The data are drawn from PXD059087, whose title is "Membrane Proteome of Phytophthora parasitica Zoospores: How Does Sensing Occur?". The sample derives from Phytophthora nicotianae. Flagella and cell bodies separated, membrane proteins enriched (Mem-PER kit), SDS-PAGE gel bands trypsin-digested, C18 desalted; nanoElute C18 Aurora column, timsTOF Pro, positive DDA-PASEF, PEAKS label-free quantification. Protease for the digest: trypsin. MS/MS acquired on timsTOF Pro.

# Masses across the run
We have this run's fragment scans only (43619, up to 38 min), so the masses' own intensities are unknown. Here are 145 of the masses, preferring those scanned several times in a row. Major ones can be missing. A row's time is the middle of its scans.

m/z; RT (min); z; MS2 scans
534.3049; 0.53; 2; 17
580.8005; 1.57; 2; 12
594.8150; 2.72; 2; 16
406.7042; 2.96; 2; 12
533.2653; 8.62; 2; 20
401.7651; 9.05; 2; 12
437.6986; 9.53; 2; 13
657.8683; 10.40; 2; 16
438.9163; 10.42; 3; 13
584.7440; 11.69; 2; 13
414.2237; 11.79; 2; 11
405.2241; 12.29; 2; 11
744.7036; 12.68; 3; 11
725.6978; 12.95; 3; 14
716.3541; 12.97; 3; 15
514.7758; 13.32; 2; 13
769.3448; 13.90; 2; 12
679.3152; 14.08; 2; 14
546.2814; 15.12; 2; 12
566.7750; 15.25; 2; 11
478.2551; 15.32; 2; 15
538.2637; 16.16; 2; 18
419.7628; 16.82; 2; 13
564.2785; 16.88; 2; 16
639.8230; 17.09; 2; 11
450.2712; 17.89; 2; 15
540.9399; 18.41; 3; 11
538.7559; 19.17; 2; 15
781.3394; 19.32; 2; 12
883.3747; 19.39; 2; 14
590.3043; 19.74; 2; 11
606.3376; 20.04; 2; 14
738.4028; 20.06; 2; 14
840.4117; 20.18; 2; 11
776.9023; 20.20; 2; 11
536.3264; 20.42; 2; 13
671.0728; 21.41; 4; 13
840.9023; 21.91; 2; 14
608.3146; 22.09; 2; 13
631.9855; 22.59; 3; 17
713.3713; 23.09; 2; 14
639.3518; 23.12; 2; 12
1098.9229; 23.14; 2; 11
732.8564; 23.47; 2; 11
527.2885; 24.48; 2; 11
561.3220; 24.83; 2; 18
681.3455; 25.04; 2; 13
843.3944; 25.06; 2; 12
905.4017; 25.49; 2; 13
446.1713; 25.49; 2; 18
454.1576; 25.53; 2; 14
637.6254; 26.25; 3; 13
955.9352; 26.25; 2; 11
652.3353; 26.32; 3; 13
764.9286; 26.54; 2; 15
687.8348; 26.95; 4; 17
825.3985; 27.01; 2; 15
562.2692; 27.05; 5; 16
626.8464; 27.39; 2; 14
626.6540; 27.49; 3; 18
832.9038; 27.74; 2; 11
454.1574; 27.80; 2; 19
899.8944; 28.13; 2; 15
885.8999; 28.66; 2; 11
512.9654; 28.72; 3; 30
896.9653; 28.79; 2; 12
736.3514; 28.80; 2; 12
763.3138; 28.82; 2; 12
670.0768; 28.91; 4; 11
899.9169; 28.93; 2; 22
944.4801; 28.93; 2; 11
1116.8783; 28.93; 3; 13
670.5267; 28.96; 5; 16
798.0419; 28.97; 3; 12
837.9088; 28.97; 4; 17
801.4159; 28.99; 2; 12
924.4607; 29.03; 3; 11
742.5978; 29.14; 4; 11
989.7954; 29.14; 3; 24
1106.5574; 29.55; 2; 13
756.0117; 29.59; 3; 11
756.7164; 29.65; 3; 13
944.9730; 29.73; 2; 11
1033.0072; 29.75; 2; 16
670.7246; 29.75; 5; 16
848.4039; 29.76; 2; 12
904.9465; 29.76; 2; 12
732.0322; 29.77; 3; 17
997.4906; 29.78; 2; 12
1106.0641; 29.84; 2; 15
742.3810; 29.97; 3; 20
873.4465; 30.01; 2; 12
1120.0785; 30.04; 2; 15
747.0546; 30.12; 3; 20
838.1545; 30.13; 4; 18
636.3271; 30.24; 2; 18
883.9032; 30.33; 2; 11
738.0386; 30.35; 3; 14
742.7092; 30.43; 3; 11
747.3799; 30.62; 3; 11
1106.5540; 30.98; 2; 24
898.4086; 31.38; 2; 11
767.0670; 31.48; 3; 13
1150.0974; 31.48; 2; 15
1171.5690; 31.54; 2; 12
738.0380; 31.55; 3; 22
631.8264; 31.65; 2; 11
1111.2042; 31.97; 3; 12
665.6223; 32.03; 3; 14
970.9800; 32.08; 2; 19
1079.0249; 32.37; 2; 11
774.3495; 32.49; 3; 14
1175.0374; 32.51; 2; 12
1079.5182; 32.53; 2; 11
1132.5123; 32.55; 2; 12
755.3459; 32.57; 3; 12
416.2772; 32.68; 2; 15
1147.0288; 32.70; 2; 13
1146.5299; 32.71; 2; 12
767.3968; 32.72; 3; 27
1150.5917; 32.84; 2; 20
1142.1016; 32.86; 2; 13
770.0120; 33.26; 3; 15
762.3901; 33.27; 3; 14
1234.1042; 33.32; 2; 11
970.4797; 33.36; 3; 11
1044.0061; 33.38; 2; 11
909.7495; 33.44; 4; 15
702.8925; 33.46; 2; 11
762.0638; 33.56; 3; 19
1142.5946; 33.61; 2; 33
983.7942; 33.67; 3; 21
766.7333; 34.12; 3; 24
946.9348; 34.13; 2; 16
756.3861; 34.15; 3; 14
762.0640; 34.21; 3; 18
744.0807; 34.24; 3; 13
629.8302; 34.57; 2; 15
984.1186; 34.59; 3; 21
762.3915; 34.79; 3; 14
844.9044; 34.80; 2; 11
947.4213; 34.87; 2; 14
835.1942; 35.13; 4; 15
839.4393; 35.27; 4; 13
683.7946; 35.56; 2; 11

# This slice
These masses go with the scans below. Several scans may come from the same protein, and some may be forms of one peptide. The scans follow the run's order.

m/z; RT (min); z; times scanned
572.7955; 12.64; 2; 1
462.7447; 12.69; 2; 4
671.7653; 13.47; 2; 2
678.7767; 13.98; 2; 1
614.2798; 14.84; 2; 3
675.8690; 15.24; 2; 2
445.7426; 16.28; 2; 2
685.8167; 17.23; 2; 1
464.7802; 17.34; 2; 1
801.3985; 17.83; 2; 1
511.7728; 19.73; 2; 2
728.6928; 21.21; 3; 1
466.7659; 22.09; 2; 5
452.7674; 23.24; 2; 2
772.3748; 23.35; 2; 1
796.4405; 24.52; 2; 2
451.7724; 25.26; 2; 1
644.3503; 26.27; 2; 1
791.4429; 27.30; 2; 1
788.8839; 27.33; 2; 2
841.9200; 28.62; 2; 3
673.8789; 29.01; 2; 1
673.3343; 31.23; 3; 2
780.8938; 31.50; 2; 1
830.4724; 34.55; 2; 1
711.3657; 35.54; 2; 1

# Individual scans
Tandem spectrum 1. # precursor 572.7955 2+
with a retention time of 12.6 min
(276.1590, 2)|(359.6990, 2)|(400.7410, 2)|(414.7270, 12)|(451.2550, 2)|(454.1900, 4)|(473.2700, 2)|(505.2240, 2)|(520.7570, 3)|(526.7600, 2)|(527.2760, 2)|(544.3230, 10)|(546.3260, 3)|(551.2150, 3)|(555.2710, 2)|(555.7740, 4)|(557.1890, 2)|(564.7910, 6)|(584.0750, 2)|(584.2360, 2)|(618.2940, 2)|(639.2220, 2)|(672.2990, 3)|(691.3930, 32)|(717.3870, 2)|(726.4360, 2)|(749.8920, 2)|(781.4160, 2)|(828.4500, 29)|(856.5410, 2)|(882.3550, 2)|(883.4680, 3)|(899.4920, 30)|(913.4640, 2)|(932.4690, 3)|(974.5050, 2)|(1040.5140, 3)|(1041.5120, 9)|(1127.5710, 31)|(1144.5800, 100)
Top candidate: NMAHFAQGIR
Certainty: 90%
Other contenders: none
Protein: Lipase (L915_09899, W2GS81)
Explained peaks: 544.3230 is y(5), 691.3930 is y(6), 828.4500 is y(7), 414.7270 is y(7)++, 899.4920 is y(8), 454.1900 is b(4), 672.2990 is b(6), 584.2360 is b(5)-NH3, 1144.5800 is parent

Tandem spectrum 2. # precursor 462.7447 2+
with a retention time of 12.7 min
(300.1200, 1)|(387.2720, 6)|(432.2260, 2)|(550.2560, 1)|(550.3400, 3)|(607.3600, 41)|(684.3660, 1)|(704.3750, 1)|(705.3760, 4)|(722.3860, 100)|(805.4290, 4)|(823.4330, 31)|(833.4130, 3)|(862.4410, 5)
Top candidate: TTDGYLVR
Certainty: 99%
Other contenders: none
Protein: Small ribosomal subunit protein eS1 (AM587_10012785, W2JL72)
Explained peaks: 387.2720 is y(3), 550.3400 is y(4), 607.3600 is y(5), 722.3860 is y(6), 823.4330 is y(7), 704.3750 is y(6)-H2O, 805.4290 is y(7)-H2O, 300.1200 is b(3)-H2O

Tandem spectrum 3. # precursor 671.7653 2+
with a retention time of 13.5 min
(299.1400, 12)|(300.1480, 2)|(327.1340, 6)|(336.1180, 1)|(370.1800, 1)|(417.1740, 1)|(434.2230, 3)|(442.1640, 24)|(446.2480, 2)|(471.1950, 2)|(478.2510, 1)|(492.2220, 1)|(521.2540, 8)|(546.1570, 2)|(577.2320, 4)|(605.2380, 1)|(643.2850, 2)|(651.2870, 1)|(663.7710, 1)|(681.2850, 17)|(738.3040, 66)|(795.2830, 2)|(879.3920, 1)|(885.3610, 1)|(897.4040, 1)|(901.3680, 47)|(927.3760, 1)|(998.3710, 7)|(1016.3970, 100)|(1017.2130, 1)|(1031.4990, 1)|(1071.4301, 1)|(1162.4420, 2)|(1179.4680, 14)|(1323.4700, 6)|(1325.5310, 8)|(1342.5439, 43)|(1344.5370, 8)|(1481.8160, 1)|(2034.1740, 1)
Top candidate: YYDYGC[Carbamidomethyl]SC[Carbamidomethyl]VR
Certainty: 99%
Other contenders: none
Protein: Lipase (L915_09899, W2GS81)
Explained peaks: 434.2230 is y(3), 521.2540 is y(4), 681.2850 is y(5), 738.3040 is y(6), 901.3680 is y(7), 1016.3970 is y(8), 1179.4680 is y(9), 327.1340 is b(2), 442.1640 is b(3), 605.2380 is b(4), 998.3710 is y(8)-H2O, 1162.4420 is y(9)-NH3, 299.1400 is a(2), 577.2320 is a(4)

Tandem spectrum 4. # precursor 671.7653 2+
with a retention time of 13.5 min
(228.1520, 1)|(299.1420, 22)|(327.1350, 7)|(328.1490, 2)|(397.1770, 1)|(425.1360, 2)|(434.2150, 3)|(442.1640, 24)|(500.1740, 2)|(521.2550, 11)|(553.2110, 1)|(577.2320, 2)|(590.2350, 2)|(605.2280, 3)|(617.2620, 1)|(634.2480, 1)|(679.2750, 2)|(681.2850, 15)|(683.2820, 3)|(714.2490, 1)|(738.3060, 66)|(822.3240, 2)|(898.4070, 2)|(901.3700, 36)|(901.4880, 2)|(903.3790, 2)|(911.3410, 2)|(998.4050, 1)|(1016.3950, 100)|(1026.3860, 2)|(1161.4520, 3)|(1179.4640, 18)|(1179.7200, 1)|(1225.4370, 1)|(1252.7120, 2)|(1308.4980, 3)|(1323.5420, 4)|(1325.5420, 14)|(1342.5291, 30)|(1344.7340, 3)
The same precursor as scan 3 and at about the same time. Recurring here: that scan's b(3), b(4), y(4), y(5), y(6), y(7), y(8) and y(9).
Top candidate: YYDYGC[Carbamidomethyl]SC[Carbamidomethyl]VR
Certainty: 99%
Other contenders: none
Protein: Lipase (L915_09899, W2GS81)
Explained peaks: 521.2550 is y(4), 681.2850 is y(5), 738.3060 is y(6), 901.3700 is y(7), 1016.3950 is y(8), 1179.4640 is y(9), 590.2350 is y(9)++, 327.1350 is b(2), 442.1640 is b(3), 605.2280 is b(4), 1161.4520 is y(9)-H2O, 299.1420 is a(2), 577.2320 is a(4), 1342.5291 is parent

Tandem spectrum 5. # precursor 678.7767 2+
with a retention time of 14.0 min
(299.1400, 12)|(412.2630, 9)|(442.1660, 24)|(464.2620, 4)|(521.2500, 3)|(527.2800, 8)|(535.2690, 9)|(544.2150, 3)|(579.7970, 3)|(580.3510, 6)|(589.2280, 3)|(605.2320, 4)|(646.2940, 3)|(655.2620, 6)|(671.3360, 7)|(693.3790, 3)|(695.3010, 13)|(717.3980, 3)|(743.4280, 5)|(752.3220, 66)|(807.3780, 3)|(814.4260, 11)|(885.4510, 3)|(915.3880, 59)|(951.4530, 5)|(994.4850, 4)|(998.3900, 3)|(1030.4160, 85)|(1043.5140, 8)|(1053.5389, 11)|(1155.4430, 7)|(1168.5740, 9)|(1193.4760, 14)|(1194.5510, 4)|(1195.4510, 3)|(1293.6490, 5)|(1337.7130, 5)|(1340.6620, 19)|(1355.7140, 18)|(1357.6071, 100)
Compared with scan 3, the neutral mass is about 14.02 Da heavier. The peaks in common include scan 3's b(3), b(4) and y(4). Shifted by that mass: scan 3's y(5) to 695.3010, y(6) to 752.3220, y(7) to 915.3880, y(8) to 1030.4160, y(9) to 1193.4760.
Top candidate: YYDYGC[Propionamide]SC[Carbamidomethyl]VR
Certainty: 90%
Other contenders: none
Protein: Lipase (L915_09899, W2GS81)
Explained peaks: 521.2500 is y(4), 695.3010 is y(5), 752.3220 is y(6), 915.3880 is y(7), 1030.4160 is y(8), 1193.4760 is y(9), 442.1660 is b(3), 605.2320 is b(4), 299.1400 is a(2)

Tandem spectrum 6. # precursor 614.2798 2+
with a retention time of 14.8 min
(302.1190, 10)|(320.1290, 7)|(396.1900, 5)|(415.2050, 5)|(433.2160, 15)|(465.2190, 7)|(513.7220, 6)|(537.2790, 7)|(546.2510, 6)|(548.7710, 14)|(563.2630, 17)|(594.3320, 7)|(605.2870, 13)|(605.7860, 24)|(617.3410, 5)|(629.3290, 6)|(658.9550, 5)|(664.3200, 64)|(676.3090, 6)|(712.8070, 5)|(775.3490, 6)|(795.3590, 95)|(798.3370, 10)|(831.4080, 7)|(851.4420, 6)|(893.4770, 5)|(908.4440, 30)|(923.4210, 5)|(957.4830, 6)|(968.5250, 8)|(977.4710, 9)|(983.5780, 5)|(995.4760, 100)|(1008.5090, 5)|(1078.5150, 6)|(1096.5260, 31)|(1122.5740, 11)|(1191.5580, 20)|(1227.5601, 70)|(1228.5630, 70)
Top candidate: MTSIMTEEASK
Certainty: 90%
Other contenders: none
Protein: Small ribosomal subunit protein eS1 (AM587_10012785, W2JL72)
Explained peaks: 664.3200 is y(6), 795.3590 is y(7), 908.4440 is y(8), 995.4760 is y(9), 1096.5260 is y(10), 548.7710 is y(10)++, 320.1290 is b(3), 433.2160 is b(4), 977.4710 is y(9)-H2O, 1078.5150 is y(10)-H2O, 302.1190 is b(3)-H2O, 415.2050 is b(4)-H2O, 605.2870 is parent-H2O++, 1227.5601 is parent, 1228.5630 is parent isotope

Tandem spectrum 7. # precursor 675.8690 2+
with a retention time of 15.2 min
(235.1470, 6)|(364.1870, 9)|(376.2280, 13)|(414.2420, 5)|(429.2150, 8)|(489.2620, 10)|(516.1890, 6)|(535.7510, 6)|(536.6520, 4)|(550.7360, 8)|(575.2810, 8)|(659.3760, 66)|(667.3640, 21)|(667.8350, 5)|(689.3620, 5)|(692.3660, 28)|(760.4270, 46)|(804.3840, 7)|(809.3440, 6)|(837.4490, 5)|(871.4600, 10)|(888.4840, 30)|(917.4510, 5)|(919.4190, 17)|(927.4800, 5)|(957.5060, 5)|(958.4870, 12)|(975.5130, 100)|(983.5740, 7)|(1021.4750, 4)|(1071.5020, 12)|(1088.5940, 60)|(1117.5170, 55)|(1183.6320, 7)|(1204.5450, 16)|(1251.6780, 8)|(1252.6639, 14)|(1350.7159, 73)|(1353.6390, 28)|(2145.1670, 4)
Top candidate: VYISQTPAGTSVK
Certainty: 99%
Other contenders: none
Protein: Lipase (L915_09899, W2GS81)
Explained peaks: 659.3760 is y(7), 760.4270 is y(8), 888.4840 is y(9), 975.5130 is y(10), 1088.5940 is y(11), 1251.6780 is y(12), 376.2280 is b(3), 692.3660 is b(6), 871.4600 is y(9)-NH3, 957.5060 is y(10)-H2O, 958.4870 is y(10)-NH3, 235.1470 is a(2), 667.3640 is parent-NH3++, 364.1870 is YIS internal

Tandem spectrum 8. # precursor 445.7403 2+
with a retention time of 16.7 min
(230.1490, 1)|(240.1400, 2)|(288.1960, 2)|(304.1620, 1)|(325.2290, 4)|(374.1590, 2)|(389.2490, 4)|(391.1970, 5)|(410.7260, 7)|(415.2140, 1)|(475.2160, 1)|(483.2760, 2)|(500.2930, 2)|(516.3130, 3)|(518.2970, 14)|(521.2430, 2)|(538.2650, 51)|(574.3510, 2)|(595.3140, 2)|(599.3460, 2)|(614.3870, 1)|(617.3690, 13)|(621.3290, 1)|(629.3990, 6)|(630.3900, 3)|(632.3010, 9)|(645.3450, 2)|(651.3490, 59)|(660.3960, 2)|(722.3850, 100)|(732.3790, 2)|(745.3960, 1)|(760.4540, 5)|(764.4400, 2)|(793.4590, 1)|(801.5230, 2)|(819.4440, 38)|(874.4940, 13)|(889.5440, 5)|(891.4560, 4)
Top candidate: APAIFSER
Certainty: 99%
Other contenders: none
Protein: Small ribosomal subunit protein eS1 (AM587_10012785, W2JL72)
Explained peaks: 304.1620 is y(2), 391.1970 is y(3), 538.2650 is y(4), 651.3490 is y(5), 722.3850 is y(6), 819.4440 is y(7), 240.1400 is b(3), 500.2930 is b(5), 521.2430 is y(4)-NH3

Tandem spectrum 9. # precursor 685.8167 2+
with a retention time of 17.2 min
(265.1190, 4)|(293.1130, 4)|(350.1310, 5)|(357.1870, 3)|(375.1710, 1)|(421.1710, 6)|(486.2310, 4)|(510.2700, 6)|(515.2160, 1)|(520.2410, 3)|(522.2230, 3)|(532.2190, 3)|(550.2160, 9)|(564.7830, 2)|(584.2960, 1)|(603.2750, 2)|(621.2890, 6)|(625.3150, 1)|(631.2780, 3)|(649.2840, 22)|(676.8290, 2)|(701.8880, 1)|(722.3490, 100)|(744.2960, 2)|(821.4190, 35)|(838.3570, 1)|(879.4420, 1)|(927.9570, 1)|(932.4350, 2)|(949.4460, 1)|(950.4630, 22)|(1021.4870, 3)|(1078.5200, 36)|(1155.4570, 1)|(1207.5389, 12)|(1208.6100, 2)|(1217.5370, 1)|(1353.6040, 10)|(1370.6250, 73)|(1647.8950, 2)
Top candidate: YEGAEVPDAYTR
Certainty: 99%
Other contenders: none
Protein: Glucose-6-phosphate 1-dehydrogenase (L914_14112, W2MTX2)
Explained peaks: 510.2700 is y(4), 722.3490 is y(6), 821.4190 is y(7), 950.4630 is y(8), 1021.4870 is y(9), 1078.5200 is y(10), 1207.5389 is y(11), 293.1130 is b(2), 350.1310 is b(3), 421.1710 is b(4), 550.2160 is b(5), 649.2840 is b(6), 932.4350 is y(8)-H2O, 631.2780 is b(6)-H2O, 265.1190 is a(2), 522.2230 is a(5), 621.2890 is a(6), 1370.6250 is parent

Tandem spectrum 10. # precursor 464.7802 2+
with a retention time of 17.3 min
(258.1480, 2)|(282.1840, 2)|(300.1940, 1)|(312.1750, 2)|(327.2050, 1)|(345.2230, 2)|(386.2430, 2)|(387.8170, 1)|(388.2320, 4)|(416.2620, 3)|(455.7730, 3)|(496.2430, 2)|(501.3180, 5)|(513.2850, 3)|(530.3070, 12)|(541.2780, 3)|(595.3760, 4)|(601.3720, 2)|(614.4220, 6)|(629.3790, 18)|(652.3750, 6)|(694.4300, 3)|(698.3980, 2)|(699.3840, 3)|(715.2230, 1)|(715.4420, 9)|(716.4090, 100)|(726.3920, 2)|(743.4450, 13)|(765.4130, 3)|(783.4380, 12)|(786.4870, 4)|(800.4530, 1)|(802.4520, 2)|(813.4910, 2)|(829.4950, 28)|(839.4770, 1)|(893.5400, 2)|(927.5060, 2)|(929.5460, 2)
Top candidate: VLSVNIQR
Certainty: 99%
Other contenders: none
Protein: Uncharacterized protein (L916_09315, W2J0N5)
Explained peaks: 416.2620 is y(3), 530.3070 is y(4), 629.3790 is y(5), 716.4090 is y(6), 829.4950 is y(7), 300.1940 is b(3), 513.2850 is y(4)-NH3, 698.3980 is y(6)-H2O, 699.3840 is y(6)-NH3, 282.1840 is b(3)-H2O, 327.2050 is VNI internal

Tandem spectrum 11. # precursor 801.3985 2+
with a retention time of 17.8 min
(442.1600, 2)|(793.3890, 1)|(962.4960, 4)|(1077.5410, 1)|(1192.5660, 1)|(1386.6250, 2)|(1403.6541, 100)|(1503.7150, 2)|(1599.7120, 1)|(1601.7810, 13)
Top candidate: VVPNDDPNAEQIYK
Certainty: 90%
Other contenders: none
Protein: Acetyltransferase component of pyruvate dehydrogenase complex (L914_12583, W2MZ75)
Explained peaks: 962.4960 is y(8), 1077.5410 is y(9), 1192.5660 is y(10), 1403.6541 is y(12), 1386.6250 is y(12)-NH3, 1601.7810 is parent, 442.1600 is PNDD internal

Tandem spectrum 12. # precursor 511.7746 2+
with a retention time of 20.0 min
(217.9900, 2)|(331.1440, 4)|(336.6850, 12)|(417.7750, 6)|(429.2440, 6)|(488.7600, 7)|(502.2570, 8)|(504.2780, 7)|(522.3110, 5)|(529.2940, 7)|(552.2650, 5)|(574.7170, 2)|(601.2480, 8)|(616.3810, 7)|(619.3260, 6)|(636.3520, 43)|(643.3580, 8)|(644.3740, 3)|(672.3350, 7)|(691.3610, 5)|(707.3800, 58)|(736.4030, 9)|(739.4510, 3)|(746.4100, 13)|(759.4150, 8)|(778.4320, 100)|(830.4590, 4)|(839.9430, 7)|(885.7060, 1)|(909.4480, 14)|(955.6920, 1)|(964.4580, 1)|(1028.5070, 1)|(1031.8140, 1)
Top candidate: IMAAGGTVFR
Certainty: 99%
Other contenders: none
Protein: PPM-type phosphatase domain-containing protein (L914_01029, W2P4B0)
Explained peaks: 522.3110 is y(4), 636.3520 is y(6), 707.3800 is y(7), 778.4320 is y(8), 909.4480 is y(9), 619.3260 is y(6)-NH3, 331.1440 is MAAG internal

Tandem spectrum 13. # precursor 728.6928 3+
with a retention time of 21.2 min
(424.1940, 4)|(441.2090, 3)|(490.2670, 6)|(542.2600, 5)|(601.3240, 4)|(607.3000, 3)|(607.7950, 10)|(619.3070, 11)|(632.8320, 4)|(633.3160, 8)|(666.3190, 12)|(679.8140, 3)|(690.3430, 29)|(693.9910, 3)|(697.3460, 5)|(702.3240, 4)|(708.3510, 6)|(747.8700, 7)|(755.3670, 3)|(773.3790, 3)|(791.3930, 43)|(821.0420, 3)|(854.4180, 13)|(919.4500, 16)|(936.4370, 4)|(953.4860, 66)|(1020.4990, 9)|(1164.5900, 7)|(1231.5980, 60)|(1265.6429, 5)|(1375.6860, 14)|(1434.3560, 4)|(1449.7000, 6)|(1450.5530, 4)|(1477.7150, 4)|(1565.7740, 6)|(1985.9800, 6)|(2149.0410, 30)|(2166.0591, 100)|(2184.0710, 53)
Top candidate: VVNQHFEVPNTQTAEDVTR
Certainty: 99%
Other contenders: none
Protein: 1-phosphatidylinositol 4-kinase (L914_15347, W2MS87)
Explained peaks: 490.2670 is y(4), 619.3070 is y(5), 690.3430 is y(6), 791.3930 is y(7), 919.4500 is y(8), 1020.4990 is y(9), 1231.5980 is y(11), 936.4370 is y(16)++, 854.4180 is b(7), 953.4860 is b(8), 1164.5900 is b(10), 1265.6429 is b(11), 633.3160 is b(11)++, 697.3460 is b(12)++, 747.8700 is b(13)++, 1565.7740 is b(14), 773.3790 is y(7)-H2O, 607.3000 is y(11)-H2O++, 607.7950 is y(11)-NH3++, 708.3510 is b(6)-NH3, 1375.6860 is b(12)-H2O, 1477.7150 is b(13)-NH3, 2184.0710 is parent, 441.2090 is PNTQ internal, 542.2600 is PNTQT internal

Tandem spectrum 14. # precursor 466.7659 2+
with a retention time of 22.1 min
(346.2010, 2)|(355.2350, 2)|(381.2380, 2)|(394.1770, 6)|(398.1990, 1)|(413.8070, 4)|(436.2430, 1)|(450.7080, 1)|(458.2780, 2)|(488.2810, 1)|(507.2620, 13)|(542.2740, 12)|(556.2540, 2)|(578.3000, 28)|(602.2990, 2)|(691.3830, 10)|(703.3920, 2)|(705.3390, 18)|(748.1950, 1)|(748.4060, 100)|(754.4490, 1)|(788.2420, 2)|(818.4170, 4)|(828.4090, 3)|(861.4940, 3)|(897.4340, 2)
Top candidate: ALGLALC[Carbamidomethyl]SK
Certainty: 99%
Other contenders: none
Protein: Lipase (L915_09899, W2GS81)
Explained peaks: 394.1770 is y(3), 507.2620 is y(4), 578.3000 is y(5), 691.3830 is y(6), 748.4060 is y(7), 861.4940 is y(8), 355.2350 is b(4)

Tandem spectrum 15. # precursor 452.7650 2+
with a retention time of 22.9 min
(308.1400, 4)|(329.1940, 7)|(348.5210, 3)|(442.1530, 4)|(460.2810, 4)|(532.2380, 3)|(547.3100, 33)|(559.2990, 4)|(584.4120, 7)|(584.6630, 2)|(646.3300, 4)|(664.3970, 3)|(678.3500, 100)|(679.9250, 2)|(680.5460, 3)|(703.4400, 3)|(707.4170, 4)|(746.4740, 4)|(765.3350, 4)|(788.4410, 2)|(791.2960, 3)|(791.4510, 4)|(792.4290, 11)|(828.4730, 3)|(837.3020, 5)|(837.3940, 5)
Top candidate: LLMSIEAK
Certainty: 60%
Other contenders: none of these, 40%
Protein: 1-phosphatidylinositol 4-kinase (L914_15347, W2MS87), if the peptide is right
Explained peaks: 460.2810 is y(4), 547.3100 is y(5), 678.3500 is y(6)

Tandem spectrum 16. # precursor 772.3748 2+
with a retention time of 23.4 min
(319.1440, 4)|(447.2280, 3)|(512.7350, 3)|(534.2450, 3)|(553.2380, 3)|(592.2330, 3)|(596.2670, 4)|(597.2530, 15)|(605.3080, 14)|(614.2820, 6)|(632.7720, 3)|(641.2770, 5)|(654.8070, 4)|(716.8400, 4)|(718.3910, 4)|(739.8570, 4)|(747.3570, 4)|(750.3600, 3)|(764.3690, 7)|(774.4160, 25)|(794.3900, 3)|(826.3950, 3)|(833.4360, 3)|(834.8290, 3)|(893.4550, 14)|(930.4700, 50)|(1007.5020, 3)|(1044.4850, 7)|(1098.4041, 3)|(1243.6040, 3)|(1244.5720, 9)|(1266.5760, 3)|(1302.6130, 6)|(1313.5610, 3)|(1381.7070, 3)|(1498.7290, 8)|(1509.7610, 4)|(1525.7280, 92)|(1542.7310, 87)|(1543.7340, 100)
Top candidate: QLEENPDIASGGWK
Certainty: 90%
Other contenders: none
Protein: L-type lectin-like domain-containing protein (L914_03097, W2P0I7)
Explained peaks: 605.3080 is y(6), 718.3910 is y(7), 930.4700 is y(9), 1302.6130 is y(12), 614.2820 is b(5), 596.2670 is b(5)-H2O, 597.2530 is b(5)-NH3

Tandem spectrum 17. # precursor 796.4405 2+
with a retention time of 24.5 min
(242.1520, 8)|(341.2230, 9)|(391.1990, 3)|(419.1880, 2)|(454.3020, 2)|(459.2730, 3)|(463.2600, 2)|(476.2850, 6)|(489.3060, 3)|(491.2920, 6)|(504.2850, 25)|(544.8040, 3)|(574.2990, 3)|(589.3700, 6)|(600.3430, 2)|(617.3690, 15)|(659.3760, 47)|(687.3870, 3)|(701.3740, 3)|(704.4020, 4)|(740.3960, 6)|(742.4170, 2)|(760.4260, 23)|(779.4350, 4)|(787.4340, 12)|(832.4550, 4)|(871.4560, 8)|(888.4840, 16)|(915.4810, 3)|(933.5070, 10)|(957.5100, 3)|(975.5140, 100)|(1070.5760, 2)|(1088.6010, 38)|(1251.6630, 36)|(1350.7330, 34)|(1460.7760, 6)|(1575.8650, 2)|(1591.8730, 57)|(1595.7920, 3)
Against scan 7, this peptide measures about 241.14 Da heavier. Recurring here: that scan's y(7), y(8), y(9), y(10), y(11) and y(12). Shifted by that mass: that scan's b(3) to 617.3690 (b(5) here), b(6) to 933.5070 (b(8) here).
Top candidate: LQVYISQTPAGTSVK
Certainty: 99%
Other contenders: none
Protein: Lipase (L915_09899, W2GS81)
Explained peaks: 659.3760 is y(7), 760.4260 is y(8), 888.4840 is y(9), 975.5140 is y(10), 1088.6010 is y(11), 544.8040 is y(11)++, 1251.6630 is y(12), 1350.7330 is y(13), 242.1520 is b(2), 341.2230 is b(3), 504.2850 is b(4), 617.3690 is b(5), 704.4020 is b(6), 832.4550 is b(7), 933.5070 is b(8), 742.4170 is y(8)-H2O, 871.4560 is y(9)-NH3, 957.5100 is y(10)-H2O, 1460.7760 is y(14)-H2O, 600.3430 is b(5)-NH3, 589.3700 is a(5), 787.4340 is parent-H2O++, 1591.8730 is parent, 391.1990 is QVY internal, 463.2600 is VYIS internal

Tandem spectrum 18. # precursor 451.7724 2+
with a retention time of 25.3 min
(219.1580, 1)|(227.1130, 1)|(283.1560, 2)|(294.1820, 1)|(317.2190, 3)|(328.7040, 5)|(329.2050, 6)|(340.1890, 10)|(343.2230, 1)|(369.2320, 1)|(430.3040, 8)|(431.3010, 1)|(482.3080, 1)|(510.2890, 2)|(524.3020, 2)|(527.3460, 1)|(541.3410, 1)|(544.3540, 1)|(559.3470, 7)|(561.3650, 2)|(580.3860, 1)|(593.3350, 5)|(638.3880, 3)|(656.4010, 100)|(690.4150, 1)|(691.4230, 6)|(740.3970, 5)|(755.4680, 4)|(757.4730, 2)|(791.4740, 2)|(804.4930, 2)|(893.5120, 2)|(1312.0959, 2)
Top candidate: FVPEIIGK
Certainty: 99%
Other contenders: none
Protein: Small ribosomal subunit protein eS1 (AM587_10012785, W2JL72)
Explained peaks: 317.2190 is y(3), 430.3040 is y(4), 559.3470 is y(5), 656.4010 is y(6), 328.7040 is y(6)++, 755.4680 is y(7), 541.3410 is y(5)-H2O, 638.3880 is y(6)-H2O, 369.2320 is y(7)-H2O++, 340.1890 is PEI internal

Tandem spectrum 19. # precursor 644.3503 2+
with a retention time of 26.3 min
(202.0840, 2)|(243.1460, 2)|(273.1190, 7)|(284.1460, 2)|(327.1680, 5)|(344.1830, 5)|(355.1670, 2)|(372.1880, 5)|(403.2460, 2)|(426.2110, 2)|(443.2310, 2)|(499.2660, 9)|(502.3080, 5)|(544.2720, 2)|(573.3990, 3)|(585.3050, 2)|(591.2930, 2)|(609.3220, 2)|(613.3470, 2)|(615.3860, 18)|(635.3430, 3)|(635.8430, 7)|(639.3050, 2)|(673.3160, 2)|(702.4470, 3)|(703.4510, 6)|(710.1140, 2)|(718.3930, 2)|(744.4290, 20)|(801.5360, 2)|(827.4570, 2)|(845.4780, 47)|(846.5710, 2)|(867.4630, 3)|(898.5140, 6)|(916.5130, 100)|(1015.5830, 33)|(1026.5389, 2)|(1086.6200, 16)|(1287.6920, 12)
Top candidate: SNAVATELVLDR
Certainty: 99%
Other contenders: none
Protein: 1-phosphatidylinositol 4-kinase (L914_15347, W2MS87)
Explained peaks: 502.3080 is y(4), 615.3860 is y(5), 744.4290 is y(6), 845.4780 is y(7), 916.5130 is y(8), 1015.5830 is y(9), 1086.6200 is y(10), 202.0840 is b(2), 273.1190 is b(3), 372.1880 is b(4), 443.2310 is b(5), 544.2720 is b(6), 673.3160 is b(7), 827.4570 is y(7)-H2O, 898.5140 is y(8)-H2O, 355.1670 is b(4)-NH3, 867.4630 is b(9)-H2O, 635.3430 is parent-H2O++, 635.8430 is parent-NH3++, 1287.6920 is parent, 344.1830 is TEL internal

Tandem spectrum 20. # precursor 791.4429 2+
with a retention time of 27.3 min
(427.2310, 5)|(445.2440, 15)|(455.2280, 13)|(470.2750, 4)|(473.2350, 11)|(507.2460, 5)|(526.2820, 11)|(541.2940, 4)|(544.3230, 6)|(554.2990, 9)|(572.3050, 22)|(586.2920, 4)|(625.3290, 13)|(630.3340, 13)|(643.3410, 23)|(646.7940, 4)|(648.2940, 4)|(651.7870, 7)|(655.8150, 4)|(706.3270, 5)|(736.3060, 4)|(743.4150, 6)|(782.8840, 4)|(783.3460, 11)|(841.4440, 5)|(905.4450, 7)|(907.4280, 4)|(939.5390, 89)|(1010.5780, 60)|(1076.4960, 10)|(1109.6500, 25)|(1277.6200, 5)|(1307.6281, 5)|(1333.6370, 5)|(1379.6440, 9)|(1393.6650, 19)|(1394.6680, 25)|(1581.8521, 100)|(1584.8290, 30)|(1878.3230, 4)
Top candidate: TSAGGVVAPVLNQVNR
Certainty: 90%
Other contenders: none
Protein: Acetyltransferase component of pyruvate dehydrogenase complex (L914_12583, W2MZ75)
Explained peaks: 630.3340 is y(5), 743.4150 is y(6), 939.5390 is y(8), 470.2750 is y(8)++, 1010.5780 is y(9), 1109.6500 is y(10), 473.2350 is b(6), 572.3050 is b(7), 643.3410 is b(8), 455.2280 is b(6)-H2O, 554.2990 is b(7)-H2O, 625.3290 is b(8)-H2O, 445.2440 is a(6)

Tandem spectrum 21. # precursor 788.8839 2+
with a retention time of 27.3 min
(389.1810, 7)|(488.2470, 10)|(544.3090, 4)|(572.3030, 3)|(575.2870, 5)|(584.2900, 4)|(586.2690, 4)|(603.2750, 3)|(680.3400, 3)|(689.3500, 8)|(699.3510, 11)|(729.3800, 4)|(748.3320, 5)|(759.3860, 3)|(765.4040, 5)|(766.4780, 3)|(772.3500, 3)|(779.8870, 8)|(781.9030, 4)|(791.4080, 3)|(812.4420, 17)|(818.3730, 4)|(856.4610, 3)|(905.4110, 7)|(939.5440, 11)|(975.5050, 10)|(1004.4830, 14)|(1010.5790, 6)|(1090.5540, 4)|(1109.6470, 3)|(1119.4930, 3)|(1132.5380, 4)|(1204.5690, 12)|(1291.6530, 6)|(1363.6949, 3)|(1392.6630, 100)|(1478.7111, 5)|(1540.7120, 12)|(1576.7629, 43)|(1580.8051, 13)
Top candidate: VTTADNYILTM[Oxidation]YR
Certainty: 90%
Other contenders: none
Protein: Lipase (L915_09899, W2GS81)
Explained peaks: 586.2690 is y(4), 699.3510 is y(5), 812.4420 is y(6), 975.5050 is y(7), 488.2470 is y(7)++, 1204.5690 is y(9), 779.8870 is parent-H2O++

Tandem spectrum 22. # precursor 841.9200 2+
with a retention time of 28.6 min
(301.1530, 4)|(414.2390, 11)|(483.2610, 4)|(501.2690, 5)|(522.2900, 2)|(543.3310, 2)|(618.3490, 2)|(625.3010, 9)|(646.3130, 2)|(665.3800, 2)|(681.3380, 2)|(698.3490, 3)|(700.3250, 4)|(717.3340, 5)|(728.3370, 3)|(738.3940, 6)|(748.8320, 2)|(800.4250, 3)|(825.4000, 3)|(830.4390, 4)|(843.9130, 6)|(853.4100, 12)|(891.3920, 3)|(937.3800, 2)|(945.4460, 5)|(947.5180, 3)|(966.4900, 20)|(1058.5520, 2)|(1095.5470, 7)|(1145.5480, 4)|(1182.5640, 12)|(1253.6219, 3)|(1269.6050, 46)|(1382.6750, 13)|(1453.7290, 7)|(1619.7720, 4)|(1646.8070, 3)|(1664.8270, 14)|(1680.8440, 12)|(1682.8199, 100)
Top candidate: TQAISSELDLSYAER
Certainty: 99%
Other contenders: none
Protein: Glucose-6-phosphate 1-dehydrogenase (L914_14112, W2MTX2)
Explained peaks: 625.3010 is y(5), 738.3940 is y(6), 853.4100 is y(7), 966.4900 is y(8), 1095.5470 is y(9), 1182.5640 is y(10), 1269.6050 is y(11), 1382.6750 is y(12), 1453.7290 is y(13), 301.1530 is b(3), 414.2390 is b(4), 501.2690 is b(5), 717.3340 is b(7), 830.4390 is b(8), 945.4460 is b(9), 1058.5520 is b(10), 1145.5480 is b(11), 483.2610 is b(5)-H2O, 700.3250 is b(7)-NH3

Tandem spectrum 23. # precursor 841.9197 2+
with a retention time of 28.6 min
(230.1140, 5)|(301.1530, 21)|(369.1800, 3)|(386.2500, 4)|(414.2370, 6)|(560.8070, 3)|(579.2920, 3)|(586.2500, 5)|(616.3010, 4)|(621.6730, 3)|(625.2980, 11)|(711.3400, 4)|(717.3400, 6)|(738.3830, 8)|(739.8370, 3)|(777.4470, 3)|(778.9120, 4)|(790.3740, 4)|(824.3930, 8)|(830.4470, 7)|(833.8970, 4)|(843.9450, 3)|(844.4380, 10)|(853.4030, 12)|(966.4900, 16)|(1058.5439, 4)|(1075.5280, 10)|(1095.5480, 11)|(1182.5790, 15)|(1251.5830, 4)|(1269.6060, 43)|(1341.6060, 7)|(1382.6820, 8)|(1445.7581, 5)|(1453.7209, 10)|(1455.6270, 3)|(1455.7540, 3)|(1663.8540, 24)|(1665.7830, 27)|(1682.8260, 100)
Same precursor as scan 22 and at about the same time. The peaks in common include that scan's y(6), y(7), y(8), y(9), y(10), y(11), y(12) and y(13).
Top candidate: TQAISSELDLSYAER
Certainty: 99%
Other contenders: none
Protein: Glucose-6-phosphate 1-dehydrogenase (L914_14112, W2MTX2)
Explained peaks: 625.2980 is y(5), 738.3830 is y(6), 853.4030 is y(7), 966.4900 is y(8), 1095.5480 is y(9), 1182.5790 is y(10), 1269.6060 is y(11), 1382.6820 is y(12), 1453.7209 is y(13), 230.1140 is b(2), 301.1530 is b(3), 414.2370 is b(4), 717.3400 is b(7), 1058.5439 is b(10), 1251.5830 is y(11)-H2O, 1682.8260 is parent

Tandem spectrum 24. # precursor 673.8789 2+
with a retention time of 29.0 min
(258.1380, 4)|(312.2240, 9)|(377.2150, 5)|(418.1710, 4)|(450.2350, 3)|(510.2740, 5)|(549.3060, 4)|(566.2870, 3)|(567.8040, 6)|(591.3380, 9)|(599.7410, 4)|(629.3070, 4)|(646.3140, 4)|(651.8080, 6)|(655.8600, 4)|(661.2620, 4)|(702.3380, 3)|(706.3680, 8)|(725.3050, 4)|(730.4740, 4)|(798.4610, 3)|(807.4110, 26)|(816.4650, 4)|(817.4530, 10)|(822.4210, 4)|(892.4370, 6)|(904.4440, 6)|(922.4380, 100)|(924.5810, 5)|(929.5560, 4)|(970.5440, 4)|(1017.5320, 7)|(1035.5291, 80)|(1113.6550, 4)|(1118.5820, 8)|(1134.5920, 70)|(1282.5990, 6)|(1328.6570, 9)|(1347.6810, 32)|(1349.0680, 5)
Top candidate: LVVIDTDTLTEK
Certainty: 99%
Other contenders: none
Protein: 1-phosphatidylinositol 4-kinase (L914_15347, W2MS87)
Explained peaks: 591.3380 is y(5), 706.3680 is y(6), 807.4110 is y(7), 922.4380 is y(8), 1035.5291 is y(9), 1134.5920 is y(10), 567.8040 is y(10)++, 312.2240 is b(3), 970.5440 is b(9)

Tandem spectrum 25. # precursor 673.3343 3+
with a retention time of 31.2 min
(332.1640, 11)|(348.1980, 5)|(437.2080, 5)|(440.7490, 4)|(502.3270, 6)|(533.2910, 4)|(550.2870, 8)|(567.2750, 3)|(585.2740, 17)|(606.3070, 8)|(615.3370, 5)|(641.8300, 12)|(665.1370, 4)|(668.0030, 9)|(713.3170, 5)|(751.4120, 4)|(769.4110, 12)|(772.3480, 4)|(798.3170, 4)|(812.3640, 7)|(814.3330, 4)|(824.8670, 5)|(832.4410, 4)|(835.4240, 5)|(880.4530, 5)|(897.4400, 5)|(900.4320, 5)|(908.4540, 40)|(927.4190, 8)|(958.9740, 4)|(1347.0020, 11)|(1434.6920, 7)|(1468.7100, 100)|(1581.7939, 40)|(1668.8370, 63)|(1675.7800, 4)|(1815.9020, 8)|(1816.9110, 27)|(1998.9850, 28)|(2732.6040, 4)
Top candidate: TTFSIWLC[Carbamidomethyl]EQHNIVNR
Certainty: 99%
Other contenders: none
Protein: Sulfhydryl oxidase (AM588_10011525, A0A0W8DQ15)
Explained peaks: 440.7490 is y(7)++, 585.2740 is y(9)++, 641.8300 is y(10)++, 1468.7100 is y(11), 1581.7939 is y(12), 1668.8370 is y(13), 1815.9020 is y(14), 908.4540 is y(14)++, 958.9740 is y(15)++, 437.2080 is b(4), 550.2870 is b(5), 332.1640 is b(3)-H2O

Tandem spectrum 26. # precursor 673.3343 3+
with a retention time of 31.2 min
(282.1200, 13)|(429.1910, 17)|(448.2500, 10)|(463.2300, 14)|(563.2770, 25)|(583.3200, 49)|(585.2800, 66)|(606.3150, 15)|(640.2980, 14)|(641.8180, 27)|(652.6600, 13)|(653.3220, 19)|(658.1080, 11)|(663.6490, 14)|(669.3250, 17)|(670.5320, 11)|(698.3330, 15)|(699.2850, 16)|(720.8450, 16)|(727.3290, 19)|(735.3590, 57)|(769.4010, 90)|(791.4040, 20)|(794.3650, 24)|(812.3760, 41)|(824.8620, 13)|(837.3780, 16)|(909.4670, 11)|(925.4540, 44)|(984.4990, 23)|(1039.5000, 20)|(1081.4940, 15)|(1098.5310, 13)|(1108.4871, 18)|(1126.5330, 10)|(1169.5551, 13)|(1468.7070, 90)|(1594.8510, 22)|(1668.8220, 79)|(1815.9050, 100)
Same precursor as scan 25 and at about the same time. Shared peaks include scan 25's y(9)++, y(10)++, y(11), y(13) and y(14).
Top candidate: TTFSIWLC[Carbamidomethyl]EQHNIVNR
Certainty: 90%
Other contenders: none
Protein: Sulfhydryl oxidase (AM588_10011525, A0A0W8DQ15)
Explained peaks: 1169.5551 is y(9), 585.2800 is y(9)++, 641.8180 is y(10)++, 1468.7070 is y(11), 791.4040 is y(12)++, 1668.8220 is y(13), 1815.9050 is y(14)

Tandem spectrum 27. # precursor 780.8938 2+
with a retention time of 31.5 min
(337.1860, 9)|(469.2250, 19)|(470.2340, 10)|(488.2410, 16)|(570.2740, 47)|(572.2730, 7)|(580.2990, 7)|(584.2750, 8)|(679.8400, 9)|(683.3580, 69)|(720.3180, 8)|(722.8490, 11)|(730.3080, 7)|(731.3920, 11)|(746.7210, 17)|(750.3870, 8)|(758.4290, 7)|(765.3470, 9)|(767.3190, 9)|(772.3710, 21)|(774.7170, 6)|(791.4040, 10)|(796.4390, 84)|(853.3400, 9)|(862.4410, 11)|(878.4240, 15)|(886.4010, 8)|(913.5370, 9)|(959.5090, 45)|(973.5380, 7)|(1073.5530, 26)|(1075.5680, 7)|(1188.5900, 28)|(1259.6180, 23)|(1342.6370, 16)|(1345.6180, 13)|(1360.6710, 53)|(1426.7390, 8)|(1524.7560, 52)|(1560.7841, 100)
Relative to scan 21, this peptide measures about 15.98 Da lighter. Moved by the same mass: that scan's y(5) to 683.3580, y(7) to 959.5090, y(9) to 1188.5900.
Top candidate: VTTADNYILTMYR
Certainty: 99%
Other contenders: none
Protein: Lipase (L915_09899, W2GS81)
Explained peaks: 469.2250 is y(3), 570.2740 is y(4), 683.3580 is y(5), 796.4390 is y(6), 959.5090 is y(7), 1073.5530 is y(8), 1188.5900 is y(9), 1259.6180 is y(10), 1360.6710 is y(11), 488.2410 is b(5), 765.3470 is b(7), 878.4240 is b(8), 1342.6370 is y(11)-H2O, 722.8490 is y(12)-NH3++, 470.2340 is b(5)-H2O, 584.2750 is b(6)-H2O, 772.3710 is parent-NH3++, 1560.7841 is parent

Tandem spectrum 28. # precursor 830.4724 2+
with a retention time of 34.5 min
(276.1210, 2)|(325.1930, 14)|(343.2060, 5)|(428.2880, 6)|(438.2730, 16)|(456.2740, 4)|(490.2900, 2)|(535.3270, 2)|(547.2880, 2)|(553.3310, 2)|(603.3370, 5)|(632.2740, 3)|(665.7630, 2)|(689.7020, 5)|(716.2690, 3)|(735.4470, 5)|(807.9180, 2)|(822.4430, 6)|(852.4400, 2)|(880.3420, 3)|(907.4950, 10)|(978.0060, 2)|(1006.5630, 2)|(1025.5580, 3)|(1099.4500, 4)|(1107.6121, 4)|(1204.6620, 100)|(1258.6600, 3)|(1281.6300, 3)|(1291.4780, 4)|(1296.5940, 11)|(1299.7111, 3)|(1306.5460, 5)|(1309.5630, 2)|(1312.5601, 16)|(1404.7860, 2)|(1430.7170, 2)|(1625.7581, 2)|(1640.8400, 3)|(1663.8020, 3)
Top candidate: AIASIPTVGFNVETIK
Certainty: 90%
Other contenders: none
Protein: ADP-ribosylation factor 1 (L914_11986, W2N159)
Explained peaks: 490.2900 is y(4), 907.4950 is y(8), 1006.5630 is y(9), 1107.6121 is y(10), 1204.6620 is y(11), 1404.7860 is y(13), 553.3310 is b(6), 1299.7111 is b(13), 325.1930 is b(4)-H2O, 438.2730 is b(5)-H2O, 535.3270 is b(6)-H2O, 735.4470 is b(8)-H2O

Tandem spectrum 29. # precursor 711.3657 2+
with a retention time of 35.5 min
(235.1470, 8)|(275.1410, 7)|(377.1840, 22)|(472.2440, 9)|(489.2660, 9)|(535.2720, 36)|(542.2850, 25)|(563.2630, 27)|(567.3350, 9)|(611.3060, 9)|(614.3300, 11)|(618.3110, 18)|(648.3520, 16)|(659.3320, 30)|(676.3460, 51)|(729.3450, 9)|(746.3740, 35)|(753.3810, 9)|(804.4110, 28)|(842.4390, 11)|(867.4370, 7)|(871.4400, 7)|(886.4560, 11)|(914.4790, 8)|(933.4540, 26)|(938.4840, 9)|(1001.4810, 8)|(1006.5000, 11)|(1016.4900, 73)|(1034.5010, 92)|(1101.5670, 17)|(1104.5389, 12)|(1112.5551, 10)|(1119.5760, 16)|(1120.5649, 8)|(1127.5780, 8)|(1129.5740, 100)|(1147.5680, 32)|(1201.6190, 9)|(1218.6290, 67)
Top candidate: no peptide assigned

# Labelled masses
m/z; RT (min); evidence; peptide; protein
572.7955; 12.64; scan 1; NMAHFAQGIR; Lipase (W2GS81)
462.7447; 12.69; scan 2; TTDGYLVR; Small ribosomal subunit protein eS1 (W2JL72)
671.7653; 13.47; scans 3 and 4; YYDYGC[Carbamidomethyl]SC[Carbamidomethyl]VR; Lipase (W2GS81)
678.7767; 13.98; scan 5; YYDYGC[Propionamide]SC[Carbamidomethyl]VR; Lipase (W2GS81)
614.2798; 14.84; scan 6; MTSIMTEEASK; Small ribosomal subunit protein eS1 (W2JL72)
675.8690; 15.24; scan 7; VYISQTPAGTSVK; Lipase (W2GS81)
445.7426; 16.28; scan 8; APAIFSER; Small ribosomal subunit protein eS1 (W2JL72)
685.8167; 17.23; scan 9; YEGAEVPDAYTR; Glucose-6-phosphate 1-dehydrogenase (W2MTX2)
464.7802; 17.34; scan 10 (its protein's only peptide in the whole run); VLSVNIQR; Uncharacterized protein (W2J0N5) (rests on one peptide)
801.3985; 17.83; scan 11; VVPNDDPNAEQIYK; Acetyltransferase component of pyruvate dehydrogenase complex (W2MZ75)
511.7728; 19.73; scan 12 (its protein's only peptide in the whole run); IMAAGGTVFR; PPM-type phosphatase domain-containing protein (W2P4B0) (rests on one peptide)
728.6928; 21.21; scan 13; VVNQHFEVPNTQTAEDVTR; 1-phosphatidylinositol 4-kinase (W2MS87)
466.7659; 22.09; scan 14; ALGLALC[Carbamidomethyl]SK; Lipase (W2GS81)
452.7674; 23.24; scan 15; LLMSIEAK (uncertain); 1-phosphatidylinositol 4-kinase (W2MS87), if the peptide is right
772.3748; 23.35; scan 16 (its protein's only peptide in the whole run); QLEENPDIASGGWK; L-type lectin-like domain-containing protein (W2P0I7) (rests on one peptide)
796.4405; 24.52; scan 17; LQVYISQTPAGTSVK; Lipase (W2GS81)
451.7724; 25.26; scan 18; FVPEIIGK; Small ribosomal subunit protein eS1 (W2JL72)
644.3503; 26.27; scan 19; SNAVATELVLDR; 1-phosphatidylinositol 4-kinase (W2MS87)
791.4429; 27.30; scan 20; TSAGGVVAPVLNQVNR; Acetyltransferase component of pyruvate dehydrogenase complex (W2MZ75)
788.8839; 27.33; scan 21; VTTADNYILTM[Oxidation]YR; Lipase (W2GS81)
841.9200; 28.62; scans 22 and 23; TQAISSELDLSYAER; Glucose-6-phosphate 1-dehydrogenase (W2MTX2)
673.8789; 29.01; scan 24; LVVIDTDTLTEK; 1-phosphatidylinositol 4-kinase (W2MS87)
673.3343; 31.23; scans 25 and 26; TTFSIWLC[Carbamidomethyl]EQHNIVNR; Sulfhydryl oxidase (A0A0W8DQ15)
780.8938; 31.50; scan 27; VTTADNYILTMYR; Lipase (W2GS81)
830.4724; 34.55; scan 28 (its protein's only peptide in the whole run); AIASIPTVGFNVETIK; ADP-ribosylation factor 1 (W2N159) (rests on one peptide)
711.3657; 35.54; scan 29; not assigned; -

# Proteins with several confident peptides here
- Scans 1, 3, 4, 5, 7, 14, 17, 21 and 27: 6 peptides of Lipase (L915_09899, W2GS81). These scans cover residues 57-69, 284-308 and 314-332 of its 426 residues.
- Scans 2, 6, 8 and 18: 4 peptides of Small ribosomal subunit protein eS1 (AM587_10012785, W2JL72). These scans cover residues 34-41, 129-136, 168-178 and 188-195 of its 261 residues.
- Scans 9, 22 and 23: 2 peptides of Glucose-6-phosphate 1-dehydrogenase (L914_14112, W2MTX2). These scans cover residues 445-471 of its 552 residues.
- Scans 11 and 20: 2 peptides of Acetyltransferase component of pyruvate dehydrogenase complex (L914_12583, W2MZ75). These scans cover residues 346-361 and 427-440 of its 480 residues.
- Scans 13, 19 and 24: 3 peptides of 1-phosphatidylinositol 4-kinase (L914_15347, W2MS87). These scans cover residues 192-203, 248-259 and 350-368 of its 963 residues. Scan 15 may belong here too.